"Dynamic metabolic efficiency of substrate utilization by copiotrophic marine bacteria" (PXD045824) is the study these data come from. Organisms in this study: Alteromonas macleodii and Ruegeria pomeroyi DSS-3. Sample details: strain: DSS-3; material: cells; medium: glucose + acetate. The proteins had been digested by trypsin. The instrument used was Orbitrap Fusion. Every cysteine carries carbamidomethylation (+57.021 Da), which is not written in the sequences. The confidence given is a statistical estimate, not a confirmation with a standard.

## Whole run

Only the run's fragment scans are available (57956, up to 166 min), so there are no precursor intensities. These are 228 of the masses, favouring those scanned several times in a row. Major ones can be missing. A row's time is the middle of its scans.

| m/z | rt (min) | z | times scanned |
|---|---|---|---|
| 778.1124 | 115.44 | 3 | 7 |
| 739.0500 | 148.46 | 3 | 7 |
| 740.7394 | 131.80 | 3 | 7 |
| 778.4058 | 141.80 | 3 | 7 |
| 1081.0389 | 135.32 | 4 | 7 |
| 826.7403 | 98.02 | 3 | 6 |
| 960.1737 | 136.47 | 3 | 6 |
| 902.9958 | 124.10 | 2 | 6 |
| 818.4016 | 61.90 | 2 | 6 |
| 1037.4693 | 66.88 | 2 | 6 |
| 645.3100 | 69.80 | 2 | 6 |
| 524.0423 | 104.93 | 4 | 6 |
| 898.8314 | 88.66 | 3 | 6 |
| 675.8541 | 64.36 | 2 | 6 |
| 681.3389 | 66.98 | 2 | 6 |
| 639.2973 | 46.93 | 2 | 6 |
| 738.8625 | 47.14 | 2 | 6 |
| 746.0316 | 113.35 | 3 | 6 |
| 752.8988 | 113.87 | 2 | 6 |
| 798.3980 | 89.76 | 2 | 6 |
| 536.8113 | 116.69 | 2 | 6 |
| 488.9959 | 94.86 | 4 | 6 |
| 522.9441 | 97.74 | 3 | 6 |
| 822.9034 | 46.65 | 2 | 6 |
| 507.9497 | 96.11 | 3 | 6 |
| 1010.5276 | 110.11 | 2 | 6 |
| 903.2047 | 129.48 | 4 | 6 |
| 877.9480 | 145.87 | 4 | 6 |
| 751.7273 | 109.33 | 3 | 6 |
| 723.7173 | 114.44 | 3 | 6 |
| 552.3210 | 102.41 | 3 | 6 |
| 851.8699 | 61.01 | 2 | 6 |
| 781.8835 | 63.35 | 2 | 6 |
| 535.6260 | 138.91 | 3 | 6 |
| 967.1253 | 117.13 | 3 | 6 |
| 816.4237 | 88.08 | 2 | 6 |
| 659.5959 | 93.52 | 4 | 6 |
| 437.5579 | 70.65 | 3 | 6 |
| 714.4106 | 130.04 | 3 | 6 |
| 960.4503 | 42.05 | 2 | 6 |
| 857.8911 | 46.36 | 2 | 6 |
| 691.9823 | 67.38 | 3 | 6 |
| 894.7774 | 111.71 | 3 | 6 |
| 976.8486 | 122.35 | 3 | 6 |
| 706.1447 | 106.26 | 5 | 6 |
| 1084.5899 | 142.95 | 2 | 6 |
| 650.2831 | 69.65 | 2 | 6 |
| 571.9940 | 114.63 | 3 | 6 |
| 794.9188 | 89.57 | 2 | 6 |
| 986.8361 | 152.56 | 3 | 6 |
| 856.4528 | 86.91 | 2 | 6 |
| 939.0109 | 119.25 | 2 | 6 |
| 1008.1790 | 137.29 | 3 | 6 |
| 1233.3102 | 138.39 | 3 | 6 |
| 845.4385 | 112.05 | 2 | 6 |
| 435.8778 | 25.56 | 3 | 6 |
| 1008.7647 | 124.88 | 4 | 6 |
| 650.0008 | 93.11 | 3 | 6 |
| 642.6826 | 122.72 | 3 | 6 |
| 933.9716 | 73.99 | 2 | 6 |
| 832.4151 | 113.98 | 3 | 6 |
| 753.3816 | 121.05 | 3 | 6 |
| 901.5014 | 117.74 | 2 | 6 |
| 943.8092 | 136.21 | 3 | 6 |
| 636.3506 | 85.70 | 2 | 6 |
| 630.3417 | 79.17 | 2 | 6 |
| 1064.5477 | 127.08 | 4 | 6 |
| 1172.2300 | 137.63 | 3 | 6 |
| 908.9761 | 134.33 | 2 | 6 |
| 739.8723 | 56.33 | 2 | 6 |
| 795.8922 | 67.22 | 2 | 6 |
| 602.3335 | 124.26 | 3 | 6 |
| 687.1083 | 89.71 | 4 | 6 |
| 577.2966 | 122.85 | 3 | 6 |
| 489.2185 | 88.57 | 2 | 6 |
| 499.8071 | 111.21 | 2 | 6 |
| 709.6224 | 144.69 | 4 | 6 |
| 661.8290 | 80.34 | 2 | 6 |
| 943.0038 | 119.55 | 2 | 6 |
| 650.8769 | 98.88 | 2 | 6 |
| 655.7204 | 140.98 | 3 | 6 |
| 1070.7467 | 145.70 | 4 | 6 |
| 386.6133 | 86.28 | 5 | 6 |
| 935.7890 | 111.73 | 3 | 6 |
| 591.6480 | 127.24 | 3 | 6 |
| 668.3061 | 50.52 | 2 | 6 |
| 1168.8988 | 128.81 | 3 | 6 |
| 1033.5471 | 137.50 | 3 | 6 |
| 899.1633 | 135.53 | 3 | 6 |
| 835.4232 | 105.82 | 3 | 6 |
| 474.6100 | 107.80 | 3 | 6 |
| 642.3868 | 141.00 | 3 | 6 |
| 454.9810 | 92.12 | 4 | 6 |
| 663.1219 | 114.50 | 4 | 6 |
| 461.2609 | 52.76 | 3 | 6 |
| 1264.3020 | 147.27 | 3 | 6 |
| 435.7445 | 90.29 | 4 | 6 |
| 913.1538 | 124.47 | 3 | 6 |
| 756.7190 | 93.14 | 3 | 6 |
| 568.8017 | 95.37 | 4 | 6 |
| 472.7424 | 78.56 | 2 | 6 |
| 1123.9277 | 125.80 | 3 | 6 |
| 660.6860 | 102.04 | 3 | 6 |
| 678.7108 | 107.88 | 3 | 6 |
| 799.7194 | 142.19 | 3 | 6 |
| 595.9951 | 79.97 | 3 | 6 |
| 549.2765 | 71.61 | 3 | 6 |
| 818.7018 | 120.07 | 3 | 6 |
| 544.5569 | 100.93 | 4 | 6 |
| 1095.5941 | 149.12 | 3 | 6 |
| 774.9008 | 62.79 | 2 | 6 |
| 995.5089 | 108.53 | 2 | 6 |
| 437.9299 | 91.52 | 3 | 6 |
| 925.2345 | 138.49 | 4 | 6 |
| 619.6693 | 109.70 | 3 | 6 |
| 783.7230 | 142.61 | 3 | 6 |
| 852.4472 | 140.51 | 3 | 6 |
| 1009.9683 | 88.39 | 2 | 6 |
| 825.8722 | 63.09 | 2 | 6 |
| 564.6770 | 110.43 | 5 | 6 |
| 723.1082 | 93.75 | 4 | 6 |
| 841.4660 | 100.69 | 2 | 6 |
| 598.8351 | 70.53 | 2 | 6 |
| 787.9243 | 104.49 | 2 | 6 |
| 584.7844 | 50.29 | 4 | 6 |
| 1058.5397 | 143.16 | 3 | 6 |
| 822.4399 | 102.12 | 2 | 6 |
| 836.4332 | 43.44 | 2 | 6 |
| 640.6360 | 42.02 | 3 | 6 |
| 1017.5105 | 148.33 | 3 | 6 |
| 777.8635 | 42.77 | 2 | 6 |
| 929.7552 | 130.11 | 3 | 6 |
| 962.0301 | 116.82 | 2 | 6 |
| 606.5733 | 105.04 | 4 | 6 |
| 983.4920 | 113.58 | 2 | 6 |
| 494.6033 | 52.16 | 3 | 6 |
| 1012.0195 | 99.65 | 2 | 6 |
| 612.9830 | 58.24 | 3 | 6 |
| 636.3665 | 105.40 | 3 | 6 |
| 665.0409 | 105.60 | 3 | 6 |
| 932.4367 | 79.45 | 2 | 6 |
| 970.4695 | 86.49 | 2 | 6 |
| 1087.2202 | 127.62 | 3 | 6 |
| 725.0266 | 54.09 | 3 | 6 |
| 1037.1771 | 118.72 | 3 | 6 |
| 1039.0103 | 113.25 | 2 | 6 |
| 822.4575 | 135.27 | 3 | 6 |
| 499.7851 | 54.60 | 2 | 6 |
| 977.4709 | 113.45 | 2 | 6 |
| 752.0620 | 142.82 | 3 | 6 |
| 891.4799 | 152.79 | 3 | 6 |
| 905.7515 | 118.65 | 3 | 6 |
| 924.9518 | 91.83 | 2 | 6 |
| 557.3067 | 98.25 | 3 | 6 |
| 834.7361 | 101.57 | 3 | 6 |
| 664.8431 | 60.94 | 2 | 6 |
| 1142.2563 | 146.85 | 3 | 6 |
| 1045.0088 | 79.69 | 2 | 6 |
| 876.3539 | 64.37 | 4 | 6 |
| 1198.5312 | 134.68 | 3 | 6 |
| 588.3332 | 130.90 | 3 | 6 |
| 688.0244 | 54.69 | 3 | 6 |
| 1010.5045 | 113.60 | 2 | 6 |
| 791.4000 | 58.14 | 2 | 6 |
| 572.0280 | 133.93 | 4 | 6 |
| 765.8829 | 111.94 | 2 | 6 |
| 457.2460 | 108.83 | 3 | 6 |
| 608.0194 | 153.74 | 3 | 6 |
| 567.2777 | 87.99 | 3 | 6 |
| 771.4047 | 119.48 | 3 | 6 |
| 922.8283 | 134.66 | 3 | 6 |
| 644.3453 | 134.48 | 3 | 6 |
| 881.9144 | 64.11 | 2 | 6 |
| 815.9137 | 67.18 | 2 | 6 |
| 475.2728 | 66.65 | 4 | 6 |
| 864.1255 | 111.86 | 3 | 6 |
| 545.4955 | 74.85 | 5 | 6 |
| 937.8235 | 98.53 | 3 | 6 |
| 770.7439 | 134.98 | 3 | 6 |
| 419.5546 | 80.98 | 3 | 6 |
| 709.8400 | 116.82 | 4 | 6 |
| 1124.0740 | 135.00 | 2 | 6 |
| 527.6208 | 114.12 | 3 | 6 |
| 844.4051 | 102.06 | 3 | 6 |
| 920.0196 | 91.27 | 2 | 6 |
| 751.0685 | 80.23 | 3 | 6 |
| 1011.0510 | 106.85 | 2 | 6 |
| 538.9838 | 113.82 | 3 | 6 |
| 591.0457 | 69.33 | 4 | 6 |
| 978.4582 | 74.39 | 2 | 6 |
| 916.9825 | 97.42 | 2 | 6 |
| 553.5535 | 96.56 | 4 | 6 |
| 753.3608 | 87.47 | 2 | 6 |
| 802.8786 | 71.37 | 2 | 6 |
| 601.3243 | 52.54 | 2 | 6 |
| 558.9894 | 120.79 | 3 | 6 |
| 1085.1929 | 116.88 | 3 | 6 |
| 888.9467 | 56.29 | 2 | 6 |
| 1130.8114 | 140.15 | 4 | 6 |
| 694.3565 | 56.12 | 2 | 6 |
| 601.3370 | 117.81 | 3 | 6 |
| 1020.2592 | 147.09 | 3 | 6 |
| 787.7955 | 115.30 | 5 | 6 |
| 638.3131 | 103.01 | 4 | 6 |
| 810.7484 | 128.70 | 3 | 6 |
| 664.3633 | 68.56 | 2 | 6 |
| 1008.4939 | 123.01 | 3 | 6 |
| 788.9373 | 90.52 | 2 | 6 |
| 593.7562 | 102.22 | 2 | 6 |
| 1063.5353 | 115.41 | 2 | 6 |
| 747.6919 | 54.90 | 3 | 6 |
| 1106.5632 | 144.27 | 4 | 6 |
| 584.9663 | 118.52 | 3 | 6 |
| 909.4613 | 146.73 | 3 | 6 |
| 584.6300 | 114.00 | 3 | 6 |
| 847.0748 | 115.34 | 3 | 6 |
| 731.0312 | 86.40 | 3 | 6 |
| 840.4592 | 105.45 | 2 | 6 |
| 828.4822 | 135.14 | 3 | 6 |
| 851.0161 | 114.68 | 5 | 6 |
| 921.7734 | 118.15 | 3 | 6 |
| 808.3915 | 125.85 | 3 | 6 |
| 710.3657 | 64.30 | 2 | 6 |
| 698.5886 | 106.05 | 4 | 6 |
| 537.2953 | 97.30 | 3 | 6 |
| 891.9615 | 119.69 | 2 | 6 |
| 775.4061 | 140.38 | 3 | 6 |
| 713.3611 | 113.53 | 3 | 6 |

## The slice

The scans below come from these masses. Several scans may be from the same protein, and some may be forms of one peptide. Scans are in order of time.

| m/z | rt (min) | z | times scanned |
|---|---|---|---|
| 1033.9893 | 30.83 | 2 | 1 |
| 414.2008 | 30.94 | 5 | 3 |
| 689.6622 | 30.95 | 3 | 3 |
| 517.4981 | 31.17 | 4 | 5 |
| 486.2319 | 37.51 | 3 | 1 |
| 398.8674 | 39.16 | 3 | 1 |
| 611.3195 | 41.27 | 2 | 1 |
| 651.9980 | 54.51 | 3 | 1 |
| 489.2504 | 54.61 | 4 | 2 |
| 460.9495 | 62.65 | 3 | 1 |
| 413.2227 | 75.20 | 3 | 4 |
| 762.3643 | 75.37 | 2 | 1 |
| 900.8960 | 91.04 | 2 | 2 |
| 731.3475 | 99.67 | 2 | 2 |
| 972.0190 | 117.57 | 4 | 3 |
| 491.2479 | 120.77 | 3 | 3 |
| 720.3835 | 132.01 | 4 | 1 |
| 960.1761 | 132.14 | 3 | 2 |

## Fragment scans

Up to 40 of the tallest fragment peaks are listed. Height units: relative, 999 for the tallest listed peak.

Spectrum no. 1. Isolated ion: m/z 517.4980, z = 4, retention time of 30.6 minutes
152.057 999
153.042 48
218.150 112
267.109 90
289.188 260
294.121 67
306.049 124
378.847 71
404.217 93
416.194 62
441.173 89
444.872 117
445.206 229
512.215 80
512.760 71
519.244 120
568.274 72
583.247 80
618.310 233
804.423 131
Marked peaks: 218.150 [y2 +AK], 289.188 [y3 +A], 404.217 [y4 +D], 519.244 [y5 +D], 618.310 [y6 +V], 804.423 [y8 +SV], 441.173 [b4], 512.215 [b5 +A], 583.247 [b6 +A], 512.760 [y10-H2O²⁺], 294.121 [b3-H2O], 267.109 [int. HE]
Best hit: SSHEAAKGQEHTSVVDDAAK
Reliability: 90%
Other contenders: none
From: ATP synthase epsilon chain (atpC, Q5LNP2)

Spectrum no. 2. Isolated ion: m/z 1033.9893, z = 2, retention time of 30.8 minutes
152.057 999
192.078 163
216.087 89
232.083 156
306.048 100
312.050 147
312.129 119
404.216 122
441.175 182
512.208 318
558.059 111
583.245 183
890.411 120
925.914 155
The same neutral mass as scan 1, in a different charge state and at about the same time. The peaks in common include that scan's b4, b5, b6 and y4.
Marked peaks: 404.216 [y4], 312.129 [b3 +SSH], 441.175 [b4 +E], 512.208 [b5 +A], 583.245 [b6 +A]
Best hit: SSHEAAKGQEHTSVVDDAAK
Reliability: 90%
Other contenders: none
From: ATP synthase epsilon chain (atpC, Q5LNP2)

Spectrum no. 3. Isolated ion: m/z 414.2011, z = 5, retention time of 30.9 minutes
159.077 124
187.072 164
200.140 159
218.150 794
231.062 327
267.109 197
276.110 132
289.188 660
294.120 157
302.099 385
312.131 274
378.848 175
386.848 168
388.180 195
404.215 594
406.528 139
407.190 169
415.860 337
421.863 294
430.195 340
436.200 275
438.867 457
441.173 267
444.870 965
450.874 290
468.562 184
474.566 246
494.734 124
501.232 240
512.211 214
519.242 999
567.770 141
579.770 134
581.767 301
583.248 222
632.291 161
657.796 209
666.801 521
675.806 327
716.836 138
Same neutral mass as scan 2, in a different charge state and at about the same time. The peaks in common include that scan's b3, b4, b5, b6 and y4.
Marked peaks: 218.150 [y2 +AK], 289.188 [y3 +A], 404.215 [y4 +D], 519.242 [y5 +D], 312.131 [b3 +SSH], 441.173 [b4 +E], 512.211 [b5 +A], 583.248 [b6 +A], 581.767 [b11²⁺], 388.180 [b11³⁺], 632.291 [b12²⁺ +T], 421.863 [b12³⁺], 675.806 [b13²⁺ +S], 450.874 [b13³⁺], 200.140 [y2-H2O], 501.232 [y5-H2O], 294.120 [b3-H2O], 666.801 [b13-H2O²⁺], 159.077 [int. DA-CO], 187.072 [int. DA], 231.062 [int. DD], 267.109 [int. HE], 302.099 [int. DDA]
Best hit: SSHEAAKGQEHTSVVDDAAK
Reliability: 99%
Other contenders: none
From: ATP synthase epsilon chain (atpC, Q5LNP2)

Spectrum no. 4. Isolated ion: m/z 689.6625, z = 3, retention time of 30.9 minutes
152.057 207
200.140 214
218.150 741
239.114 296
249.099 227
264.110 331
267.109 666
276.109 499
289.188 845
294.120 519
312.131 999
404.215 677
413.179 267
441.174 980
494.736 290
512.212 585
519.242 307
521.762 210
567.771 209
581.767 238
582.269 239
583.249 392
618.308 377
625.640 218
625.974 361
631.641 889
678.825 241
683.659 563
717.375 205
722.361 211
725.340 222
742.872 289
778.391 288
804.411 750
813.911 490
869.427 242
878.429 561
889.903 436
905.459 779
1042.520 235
The same neutral mass as scan 2, in a different charge state and at about the same time. Shared peaks include scan 2's b3, b4, b5, b6 and y4.
Marked peaks: 218.150 [y2 +AK], 289.188 [y3 +A], 404.215 [y4 +D], 519.242 [y5 +D], 618.308 [y6 +V], 717.375 [y7 +V], 804.411 [y8 +S], 905.459 [y9 +T], 1042.520 [y10 +H], 521.762 [y10²⁺], 678.825 [y13²⁺ +GQE], 742.872 [y14²⁺ +K], 778.391 [y15²⁺ +A], 813.911 [y16²⁺ +A], 878.429 [y17²⁺ +E], 631.641 [y18³⁺ +H], 312.131 [b3 +SSH], 441.174 [b4 +E], 512.212 [b5 +A], 583.249 [b6 +A], 581.767 [b11²⁺], 725.340 [b14²⁺ +TSV], 889.903 [b17²⁺ +VDD], 200.140 [y2-H2O], 869.427 [y17-H2O²⁺], 294.120 [b3-H2O], 413.179 [a4], 683.659 [p-H2O³⁺], 239.114 [int. HT], 249.099 [int. HE-H2O], 267.109 [int. HE], 582.269 [b11²⁺ iso1]
Best hit: SSHEAAKGQEHTSVVDDAAK
Reliability: 99%
Other contenders: none
From: ATP synthase epsilon chain (atpC, Q5LNP2)

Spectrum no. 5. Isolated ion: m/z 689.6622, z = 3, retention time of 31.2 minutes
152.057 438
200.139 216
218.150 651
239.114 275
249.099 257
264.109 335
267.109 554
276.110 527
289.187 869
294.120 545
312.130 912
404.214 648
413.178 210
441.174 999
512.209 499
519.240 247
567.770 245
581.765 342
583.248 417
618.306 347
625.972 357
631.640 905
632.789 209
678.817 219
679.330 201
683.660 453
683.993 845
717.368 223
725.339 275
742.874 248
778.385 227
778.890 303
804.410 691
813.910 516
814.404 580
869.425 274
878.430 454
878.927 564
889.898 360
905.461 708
Same neutral mass as scan 2, in a different charge state and at about the same time. Shared peaks include that scan's b3, b4, b5, b6 and y4.
Marked peaks: 218.150 [y2 +AK], 289.187 [y3 +A], 404.214 [y4 +D], 519.240 [y5 +D], 618.306 [y6 +V], 804.410 [y8 +SV], 905.461 [y9 +T], 678.817 [y13²⁺], 742.874 [y14²⁺ +K], 778.385 [y15²⁺ +A], 813.910 [y16²⁺ +A], 878.430 [y17²⁺ +E], 631.640 [y18³⁺ +H], 312.130 [b3 +SSH], 441.174 [b4 +E], 512.209 [b5 +A], 583.248 [b6 +A], 581.765 [b11²⁺], 725.339 [b14²⁺ +TSV], 889.898 [b17²⁺ +VDD], 200.139 [y2-H2O], 869.425 [y17-H2O²⁺], 294.120 [b3-H2O], 413.178 [a4], 683.660 [p-H2O³⁺], 683.993 [p-NH3³⁺], 239.114 [int. HT], 249.099 [int. HE-H2O], 267.109 [int. HE], 778.890 [y15²⁺ iso1], 878.927 [y17²⁺ iso1]
Best hit: SSHEAAKGQEHTSVVDDAAK
Reliability: 99%
Other contenders: none
From: ATP synthase epsilon chain (atpC, Q5LNP2)

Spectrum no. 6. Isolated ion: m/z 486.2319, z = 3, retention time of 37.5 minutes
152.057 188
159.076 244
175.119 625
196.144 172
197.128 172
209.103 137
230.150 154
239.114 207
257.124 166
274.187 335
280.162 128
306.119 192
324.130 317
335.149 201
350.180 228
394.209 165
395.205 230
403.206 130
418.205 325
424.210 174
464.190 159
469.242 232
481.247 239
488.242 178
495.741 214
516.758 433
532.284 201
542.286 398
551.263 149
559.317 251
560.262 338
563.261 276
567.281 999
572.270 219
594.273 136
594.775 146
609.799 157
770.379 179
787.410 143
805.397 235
Marked peaks: 175.119 [y1 +R], 559.317 [y4 +PMR], 280.162 [y4²⁺], 787.410 [y6 +PM], 394.209 [y6²⁺], 488.242 [y8²⁺ +ST], 516.758 [y9²⁺ +G], 567.281 [y10²⁺ +T], 424.210 [y11³⁺ +H], 324.130 [b3 +DAH], 542.286 [y4-NH3], 770.379 [y6-NH3], 306.119 [b3-H2O], 464.190 [b5-H2O], 159.076 [a2], 209.103 [int. AH], 239.114 [int. HT]
Best hit: DAHTGSTPMPMRR
Reliability: 99%
Other contenders: none
From: Amidase, hydantoinase/carbamoylase family (SPO1781, Q5LSI7)

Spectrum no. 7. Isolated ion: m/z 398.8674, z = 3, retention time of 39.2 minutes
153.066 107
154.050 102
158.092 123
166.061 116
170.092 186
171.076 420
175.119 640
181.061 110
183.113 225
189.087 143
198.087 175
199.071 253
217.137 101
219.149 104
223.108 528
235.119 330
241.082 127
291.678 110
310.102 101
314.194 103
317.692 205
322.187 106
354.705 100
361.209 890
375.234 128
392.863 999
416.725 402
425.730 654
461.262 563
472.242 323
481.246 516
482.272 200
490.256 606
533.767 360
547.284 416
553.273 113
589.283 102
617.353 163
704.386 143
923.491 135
Marked peaks: 175.119 [y1 +R], 317.692 [y5²⁺], 361.209 [y6²⁺ +S], 425.730 [y7²⁺ +E], 490.256 [y8²⁺ +E], 533.767 [y9²⁺ +S], 158.092 [y1-NH3], 314.194 [y2-NH3], 461.262 [y3-NH3], 617.353 [y5-NH3], 704.386 [y6-NH3], 416.725 [y7-H2O²⁺], 481.246 [y8-H2O²⁺], 198.087 [b2-H2O], 199.071 [b2-NH3], 392.863 [p-H2O³⁺]
Best hit: QSEESGVFRR
Reliability: 99%
Other contenders: none
From: Transcriptional regulator, LuxR family (SPOA0038, Q5LLJ9)

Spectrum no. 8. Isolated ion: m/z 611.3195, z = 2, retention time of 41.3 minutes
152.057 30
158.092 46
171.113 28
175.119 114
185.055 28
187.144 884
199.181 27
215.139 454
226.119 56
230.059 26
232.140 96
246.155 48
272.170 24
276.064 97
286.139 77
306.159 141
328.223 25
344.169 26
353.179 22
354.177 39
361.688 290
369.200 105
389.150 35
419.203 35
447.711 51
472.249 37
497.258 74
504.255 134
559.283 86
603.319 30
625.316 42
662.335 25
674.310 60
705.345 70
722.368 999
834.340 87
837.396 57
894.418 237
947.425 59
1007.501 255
Marked peaks: 175.119 [y1 +R], 232.140 [y2 +G], 369.200 [y3 +H], 497.258 [y4 +Q], 625.316 [y5 +Q], 722.368 [y6 +P], 361.688 [y6²⁺], 837.396 [y7 +D], 419.203 [y7²⁺], 894.418 [y8 +G], 447.711 [y8²⁺], 1007.501 [y9 +L], 504.255 [y9²⁺], 215.139 [b2 +TL], 328.223 [b3 +L], 158.092 [y1-NH3], 705.345 [y6-NH3], 187.144 [a2], 171.113 [int. LG], 226.119 [int. PQ], 286.139 [int. LGD], 354.177 [int. PQQ]
Best hit: TLLGDPQQHGR
Reliability: 99%
Other contenders: none
From: Transcriptional regulator, LuxR family (SPOA0038, Q5LLJ9)

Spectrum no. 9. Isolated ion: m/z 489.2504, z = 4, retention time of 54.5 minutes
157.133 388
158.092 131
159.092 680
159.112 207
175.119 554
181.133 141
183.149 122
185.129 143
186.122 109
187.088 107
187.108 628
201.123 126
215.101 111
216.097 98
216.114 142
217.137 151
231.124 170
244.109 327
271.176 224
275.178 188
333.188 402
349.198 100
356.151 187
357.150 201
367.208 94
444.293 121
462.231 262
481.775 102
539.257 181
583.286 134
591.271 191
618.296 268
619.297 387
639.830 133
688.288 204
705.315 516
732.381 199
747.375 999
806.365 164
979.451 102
Marked peaks: 175.119 [y1 +R], 333.188 [y3 +GT], 462.231 [y4 +E], 591.271 [y5 +E], 705.315 [y6 +N], 806.365 [y7 +T], 367.208 [b3 +TKH], 481.775 [b9²⁺], 158.092 [y1-NH3], 688.288 [y6-NH3], 349.198 [b3-H2O], 159.092 [W immonium]
Best hit: TKHPIVATNWTNEEGTR
Reliability: 99%
Other contenders: none
From: Amidase, hydantoinase/carbamoylase family (SPO1781, Q5LSI7)

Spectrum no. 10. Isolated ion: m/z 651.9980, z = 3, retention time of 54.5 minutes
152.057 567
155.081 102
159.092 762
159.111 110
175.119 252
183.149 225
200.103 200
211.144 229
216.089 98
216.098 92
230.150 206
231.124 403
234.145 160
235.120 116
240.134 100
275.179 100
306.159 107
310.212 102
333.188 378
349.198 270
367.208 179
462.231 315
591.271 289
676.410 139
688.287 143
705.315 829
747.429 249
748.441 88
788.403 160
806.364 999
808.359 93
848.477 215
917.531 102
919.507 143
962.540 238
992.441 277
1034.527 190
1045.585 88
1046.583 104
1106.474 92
Same neutral mass as scan 9, at another charge and at about the same time. The peaks in common include scan 9's b3, y1, y3, y4, y5, y6 and y7.
Marked peaks: 175.119 [y1 +R], 333.188 [y3 +GT], 462.231 [y4 +E], 591.271 [y5 +E], 705.315 [y6 +N], 806.364 [y7 +T], 992.441 [y8 +W], 1106.474 [y9 +N], 230.150 [b2 +TK], 367.208 [b3 +H], 676.410 [b6 +PIV], 962.540 [b9 +ATN], 688.287 [y6-NH3], 349.198 [b3-H2O], 183.149 [int. PI-CO], 211.144 [int. PI], 216.098 [int. TN], 235.120 [int. HP], 310.212 [int. PIV], 159.092 [W immonium]
Best hit: TKHPIVATNWTNEEGTR
Reliability: 99%
Other contenders: none
From: Amidase, hydantoinase/carbamoylase family (SPO1781, Q5LSI7)

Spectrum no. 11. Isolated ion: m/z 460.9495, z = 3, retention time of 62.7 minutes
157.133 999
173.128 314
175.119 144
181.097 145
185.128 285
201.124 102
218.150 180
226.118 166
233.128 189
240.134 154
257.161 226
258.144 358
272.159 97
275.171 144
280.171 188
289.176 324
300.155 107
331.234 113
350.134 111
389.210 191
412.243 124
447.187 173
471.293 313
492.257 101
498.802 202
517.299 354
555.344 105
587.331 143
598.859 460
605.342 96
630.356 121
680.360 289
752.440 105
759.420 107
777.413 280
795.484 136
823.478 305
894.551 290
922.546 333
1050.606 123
Marked peaks: 275.171 [y2 +QK], 498.802 [y9²⁺], 555.344 [y10²⁺ +I], 598.859 [y11²⁺ +S], 185.128 [b2 +AL], 272.159 [b3 +S], 257.161 [y2-H2O], 258.144 [y2-NH3], 922.546 [y8-NH3], 157.133 [a2]
Best hit: ALSIGRPIQAVQK
Reliability: 85%
Other contenders: another sequence or form (prob. 15%)
From: Transcriptional regulator, LuxR family (SPOA0038, Q5LLJ9)
Probable second peptide in the scan: GPVHTIPYGEIAK (3+, m/z 461.25): 218.150 [y2], 331.234 [y3], 492.257 [b5], 517.299 [y5], 605.342 [b6], 680.360 [y6], 777.413 [y7]

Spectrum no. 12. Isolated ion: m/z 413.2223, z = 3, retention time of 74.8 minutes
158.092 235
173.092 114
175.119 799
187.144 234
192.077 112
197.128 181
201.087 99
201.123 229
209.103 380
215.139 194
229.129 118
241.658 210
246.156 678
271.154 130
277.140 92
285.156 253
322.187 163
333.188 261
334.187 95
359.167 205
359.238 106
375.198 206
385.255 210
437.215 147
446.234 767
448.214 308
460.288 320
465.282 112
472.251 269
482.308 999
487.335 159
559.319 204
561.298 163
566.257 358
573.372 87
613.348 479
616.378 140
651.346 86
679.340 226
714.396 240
Marked peaks: 175.119 [y1 +R], 246.156 [y2 +A], 375.198 [y3 +E], 446.234 [y4 +A], 559.319 [y5 +I], 209.103 [b2 +AH], 322.187 [b3 +L], 437.215 [b4 +D], 566.257 [b5 +E], 679.340 [b6 +L], 158.092 [y1-NH3], 229.129 [y2-NH3], 651.346 [a6], 173.092 [int. AE-CO], 201.087 [int. AE]
Best hit: AHLDELIAEAR
Reliability: 99%
Other contenders: none
From: ATP synthase epsilon chain (atpC, Q5LNP2)

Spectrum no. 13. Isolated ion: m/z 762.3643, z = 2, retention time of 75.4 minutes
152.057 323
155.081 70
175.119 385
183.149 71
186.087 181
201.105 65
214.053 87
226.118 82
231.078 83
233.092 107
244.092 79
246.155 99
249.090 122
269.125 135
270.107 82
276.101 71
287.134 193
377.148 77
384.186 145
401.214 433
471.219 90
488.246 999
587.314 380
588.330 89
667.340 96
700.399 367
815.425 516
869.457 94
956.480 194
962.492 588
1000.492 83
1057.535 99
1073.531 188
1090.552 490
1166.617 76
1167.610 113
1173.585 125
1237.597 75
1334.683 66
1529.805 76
Marked peaks: 175.119 [y1 +R], 401.214 [y3 +PE], 488.246 [y4 +S], 587.314 [y5 +V], 700.399 [y6 +L], 815.425 [y7 +D], 962.492 [y8 +F], 1090.552 [y9 +Q], 1237.597 [y10 +M[Oxidation]], 186.087 [b2 +AN], 287.134 [b3 +T], 384.186 [y3-NH3], 471.219 [y4-NH3], 1073.531 [y9-NH3], 1173.585 [y10-CH4SO], 269.125 [b3-H2O], 270.107 [b3-NH3], 231.078 [int. TM[Oxidation]-H2O], 249.090 [int. TM[Oxidation]], 276.101 [int. M[Oxidation]Q], 377.148 [int. TM[Oxidation]Q]
Best hit: ANTM[Oxidation]QFDLVSPER
Reliability: 99%
Other contenders: none
From: ATP synthase epsilon chain (atpC, Q5LNP2)

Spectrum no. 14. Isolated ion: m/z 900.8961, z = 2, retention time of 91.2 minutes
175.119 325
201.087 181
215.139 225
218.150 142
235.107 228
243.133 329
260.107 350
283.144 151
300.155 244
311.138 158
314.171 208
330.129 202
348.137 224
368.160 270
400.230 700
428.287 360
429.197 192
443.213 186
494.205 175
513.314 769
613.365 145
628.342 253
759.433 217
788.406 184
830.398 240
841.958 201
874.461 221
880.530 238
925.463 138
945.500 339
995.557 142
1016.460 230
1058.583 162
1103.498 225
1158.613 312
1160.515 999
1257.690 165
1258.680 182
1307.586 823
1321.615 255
Marked peaks: 175.119 [y1 +R], 400.230 [y3 +PQ], 513.314 [y4 +L], 628.342 [y5 +D], 830.398 [y7 +SD], 1016.460 [y9 +DA], 1103.498 [y10 +S], 1160.515 [y11 +G], 1307.586 [y12 +F], 235.107 [b2 +FS], 494.205 [b4 +MQ], 348.137 [b3-H2O], 260.107 [int. MQ]
Best hit: FSMQFGSDASDDLPQR
Reliability: 99%
Other contenders: none
From: Transcriptional regulator, LuxR family (SPOA0038, Q5LLJ9)

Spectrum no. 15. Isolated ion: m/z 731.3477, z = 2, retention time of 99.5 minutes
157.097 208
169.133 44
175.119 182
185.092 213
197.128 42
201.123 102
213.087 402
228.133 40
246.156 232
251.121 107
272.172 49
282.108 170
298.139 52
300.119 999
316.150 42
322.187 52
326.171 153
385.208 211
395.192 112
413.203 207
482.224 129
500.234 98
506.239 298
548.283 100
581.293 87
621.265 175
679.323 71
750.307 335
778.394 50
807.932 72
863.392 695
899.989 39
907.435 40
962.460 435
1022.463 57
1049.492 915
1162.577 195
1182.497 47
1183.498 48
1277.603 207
Marked peaks: 175.119 [y1 +R], 246.156 [y2 +A], 506.239 [y4 +ME], 621.265 [y5 +D], 750.307 [y6 +E], 863.392 [y7 +I], 962.460 [y8 +V], 1049.492 [y9 +S], 1162.577 [y10 +L], 1277.603 [y11 +D], 185.092 [b2 +SP], 300.119 [b3 +D], 413.203 [b4 +L], 500.234 [b5 +S], 679.323 [y12-NH3²⁺], 282.108 [b3-H2O], 395.192 [b4-H2O], 482.224 [b5-H2O], 581.293 [b6-H2O], 157.097 [a2], 385.208 [a4], 201.123 [int. LS], 213.087 [int. PD], 298.139 [int. DLS-H2O], 316.150 [int. DLS], 326.171 [int. PDL]
Best hit: SPDLSVIEDMEAR
Reliability: 99%
Other contenders: none
From: Amidase, hydantoinase/carbamoylase family (SPO1781, Q5LSI7)

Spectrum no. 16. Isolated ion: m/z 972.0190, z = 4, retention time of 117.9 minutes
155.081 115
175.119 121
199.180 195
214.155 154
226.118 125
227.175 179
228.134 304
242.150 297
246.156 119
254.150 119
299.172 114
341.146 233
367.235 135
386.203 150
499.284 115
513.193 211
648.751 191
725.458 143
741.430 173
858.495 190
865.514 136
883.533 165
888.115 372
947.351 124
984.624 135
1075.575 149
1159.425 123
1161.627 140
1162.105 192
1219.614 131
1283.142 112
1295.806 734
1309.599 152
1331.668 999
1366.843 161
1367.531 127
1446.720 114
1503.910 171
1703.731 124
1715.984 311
Marked peaks: 984.624 [y9], 1295.806 [y12 +PTI], 1366.843 [y13 +A], 1503.910 [y14 +H], 1715.984 [y16 +PD], 858.495 [y16²⁺], 1075.575 [y20²⁺], 1283.142 [y25²⁺], 1331.668 [y26²⁺ +P], 888.115 [y26³⁺], 227.175 [b2 +LL], 725.458 [b7], 883.533 [b9 +SA], 367.235 [b4-H2O], 865.514 [b9-H2O], 199.180 [a2], 155.081 [int. PG], 214.155 [int. LQ-CO], 226.118 [int. PGA], 228.134 [int. QV], 242.150 [int. LQ], 254.150 [int. PGV], 299.172 [int. AVQ], 341.146 [int. PGAD], 386.203 [int. QVSA], 513.193 [int. PGADGD]
Best hit: LLASLQVSAVQIPGADGDMTAMPDHAPTITTLRPGVLK
Reliability: 90%
Other contenders: none
From: ATP synthase epsilon chain (atpC, Q5LNP2)

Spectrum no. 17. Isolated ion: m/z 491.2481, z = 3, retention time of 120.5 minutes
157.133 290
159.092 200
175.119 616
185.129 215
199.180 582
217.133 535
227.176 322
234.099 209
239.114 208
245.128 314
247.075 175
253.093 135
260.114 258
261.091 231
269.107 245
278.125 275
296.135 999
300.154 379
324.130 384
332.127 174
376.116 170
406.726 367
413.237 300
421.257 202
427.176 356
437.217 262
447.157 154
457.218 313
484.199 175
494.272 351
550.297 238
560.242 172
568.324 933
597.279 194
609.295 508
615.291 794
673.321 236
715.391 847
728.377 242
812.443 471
Marked peaks: 457.218 [y4], 615.291 [y6 +GT], 728.377 [y7 +L], 227.176 [b2 +LL], 413.237 [b4 +AD], 673.321 [b6 +ME], 597.279 [y6-H2O], 199.180 [a2], 278.125 [int. GTH-H2O], 296.135 [int. GTH], 300.154 [int. LAD], 332.127 [int. MEA], 376.116 [int. DME], 427.176 [int. GTHM], 447.157 [int. ADME]
Best hit: LLADMEALGTHMGL
Reliability: 90%
Other contenders: none
From: ATP synthase epsilon chain (atpC, Q5LNP2)

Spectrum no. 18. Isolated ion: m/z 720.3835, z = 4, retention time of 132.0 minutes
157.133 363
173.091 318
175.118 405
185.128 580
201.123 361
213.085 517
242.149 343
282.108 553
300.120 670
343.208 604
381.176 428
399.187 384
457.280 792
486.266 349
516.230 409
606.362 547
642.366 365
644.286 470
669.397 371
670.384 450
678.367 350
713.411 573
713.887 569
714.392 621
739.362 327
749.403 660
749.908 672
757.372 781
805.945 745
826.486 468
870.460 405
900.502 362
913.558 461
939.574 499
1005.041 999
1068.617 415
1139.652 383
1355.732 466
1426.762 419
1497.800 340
Marked peaks: 486.266 [y4], 642.366 [y5 +R], 713.411 [y6 +A], 826.486 [y7 +L], 939.574 [y8 +L], 1068.617 [y9 +E], 1139.652 [y10 +A], 1355.732 [y12 +SE], 678.367 [y12²⁺], 1426.762 [y13 +A], 713.887 [y13²⁺], 1497.800 [y14 +A], 749.403 [y14²⁺], 805.945 [y15²⁺ +L], 1005.041 [y19²⁺], 173.091 [b2 +AT], 516.230 [b5 +DDI], 644.286 [b6 +Q], 757.372 [b7 +L], 870.460 [b8 +I], 739.362 [b7-H2O], 157.133 [int. LA-CO], 185.128 [int. LA], 213.085 [int. PD], 242.149 [int. IQ], 282.108 [int. PDS-H2O], 300.120 [int. PDS], 399.187 [int. PDSV], 714.392 [y13²⁺ iso1], 749.908 [y14²⁺ iso1]
Best hit: ATDDIQLIPDSVLAASEAELLARPNQK
Reliability: 99%
Other contenders: none
From: Transcriptional regulator, LuxR family (SPOA0038, Q5LLJ9)

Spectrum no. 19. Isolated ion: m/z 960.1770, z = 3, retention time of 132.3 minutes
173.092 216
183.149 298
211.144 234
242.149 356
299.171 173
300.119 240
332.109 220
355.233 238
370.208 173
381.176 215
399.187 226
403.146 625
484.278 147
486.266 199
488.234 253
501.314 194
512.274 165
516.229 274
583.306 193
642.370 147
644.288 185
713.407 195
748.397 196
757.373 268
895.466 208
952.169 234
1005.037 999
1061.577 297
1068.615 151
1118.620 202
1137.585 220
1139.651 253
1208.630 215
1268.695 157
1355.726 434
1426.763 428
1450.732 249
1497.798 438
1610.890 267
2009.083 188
The same neutral mass as scan 18, at another charge and at about the same time. Recurring here: scan 18's y5, y6, y9, y10, y12, y13, y14 and y19²⁺.
Marked peaks: 486.266 [y4], 642.370 [y5 +R], 713.407 [y6 +A], 1068.615 [y9 +ELL], 1139.651 [y10 +A], 1268.695 [y11 +E], 1355.726 [y12 +S], 1426.763 [y13 +A], 1497.798 [y14 +A], 1610.890 [y15 +L], 1005.037 [y19²⁺], 1061.577 [y20²⁺ +I], 173.092 [b2 +AT], 403.146 [b4 +DD], 516.229 [b5 +I], 644.288 [b6 +Q], 757.373 [b7 +L], 488.234 [a5], 183.149 [int. IP-CO], 211.144 [int. IP], 242.149 [int. IQ], 300.119 [int. PDS], 332.109 [int. TDD], 355.233 [int. IQL], 399.187 [int. PDSV], 512.274 [int. PDSVL], 583.306 [int. PDSVLA]
Best hit: ATDDIQLIPDSVLAASEAELLARPNQK
Reliability: 99%
Other contenders: none
From: Transcriptional regulator, LuxR family (SPOA0038, Q5LLJ9)

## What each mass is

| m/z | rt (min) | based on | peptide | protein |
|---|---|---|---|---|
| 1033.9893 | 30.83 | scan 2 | SSHEAAKGQEHTSVVDDAAK | atpC |
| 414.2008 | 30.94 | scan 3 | SSHEAAKGQEHTSVVDDAAK | atpC |
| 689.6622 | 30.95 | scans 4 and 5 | SSHEAAKGQEHTSVVDDAAK | atpC |
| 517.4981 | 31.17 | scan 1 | SSHEAAKGQEHTSVVDDAAK | atpC |
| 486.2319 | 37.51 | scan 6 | DAHTGSTPMPMRR | Amidase, hydantoinase/carbamoylase family (Q5LSI7) |
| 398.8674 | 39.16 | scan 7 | QSEESGVFRR | Transcriptional regulator, LuxR family (Q5LLJ9) |
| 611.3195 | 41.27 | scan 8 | TLLGDPQQHGR | Transcriptional regulator, LuxR family (Q5LLJ9) |
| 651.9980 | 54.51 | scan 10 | TKHPIVATNWTNEEGTR | Amidase, hydantoinase/carbamoylase family (Q5LSI7) |
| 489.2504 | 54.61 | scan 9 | TKHPIVATNWTNEEGTR | Amidase, hydantoinase/carbamoylase family (Q5LSI7) |
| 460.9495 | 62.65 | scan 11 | ALSIGRPIQAVQK | Transcriptional regulator, LuxR family (Q5LLJ9) |
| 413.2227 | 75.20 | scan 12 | AHLDELIAEAR | atpC |
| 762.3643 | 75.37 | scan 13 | ANTM[Oxidation]QFDLVSPER | atpC |
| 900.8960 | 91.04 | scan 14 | FSMQFGSDASDDLPQR | Transcriptional regulator, LuxR family (Q5LLJ9) |
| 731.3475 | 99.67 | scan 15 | SPDLSVIEDMEAR | Amidase, hydantoinase/carbamoylase family (Q5LSI7) |
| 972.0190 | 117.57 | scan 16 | LLASLQVSAVQIPGADGDMTAMPDHAPTITTLRPGVLK | atpC |
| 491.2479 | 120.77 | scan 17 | LLADMEALGTHMGL | atpC |
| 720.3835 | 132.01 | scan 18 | ATDDIQLIPDSVLAASEAELLARPNQK | Transcriptional regulator, LuxR family (Q5LLJ9) |
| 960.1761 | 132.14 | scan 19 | ATDDIQLIPDSVLAASEAELLARPNQK | Transcriptional regulator, LuxR family (Q5LLJ9) |

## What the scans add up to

- Scans 1, 2, 3, 4, 5, 12, 13, 16 and 17: 5 peptides of ATP synthase epsilon chain (atpC, Q5LNP2). These scans cover residues 2-52 and 92-136 of its 136 residues.
- Scans 6, 9, 10 and 15: 3 peptides of Amidase, hydantoinase/carbamoylase family (SPO1781, Q5LSI7). These scans cover residues 120-136, 228-240 and 293-305 of its 416 residues.
- Scans 7, 8, 11, 14, 18 and 19: 5 peptides of Transcriptional regulator, LuxR family (SPOA0038, Q5LLJ9). These scans cover residues 92-118, 143-158, 172-184, 219-228 and 247-257 of its 391 residues.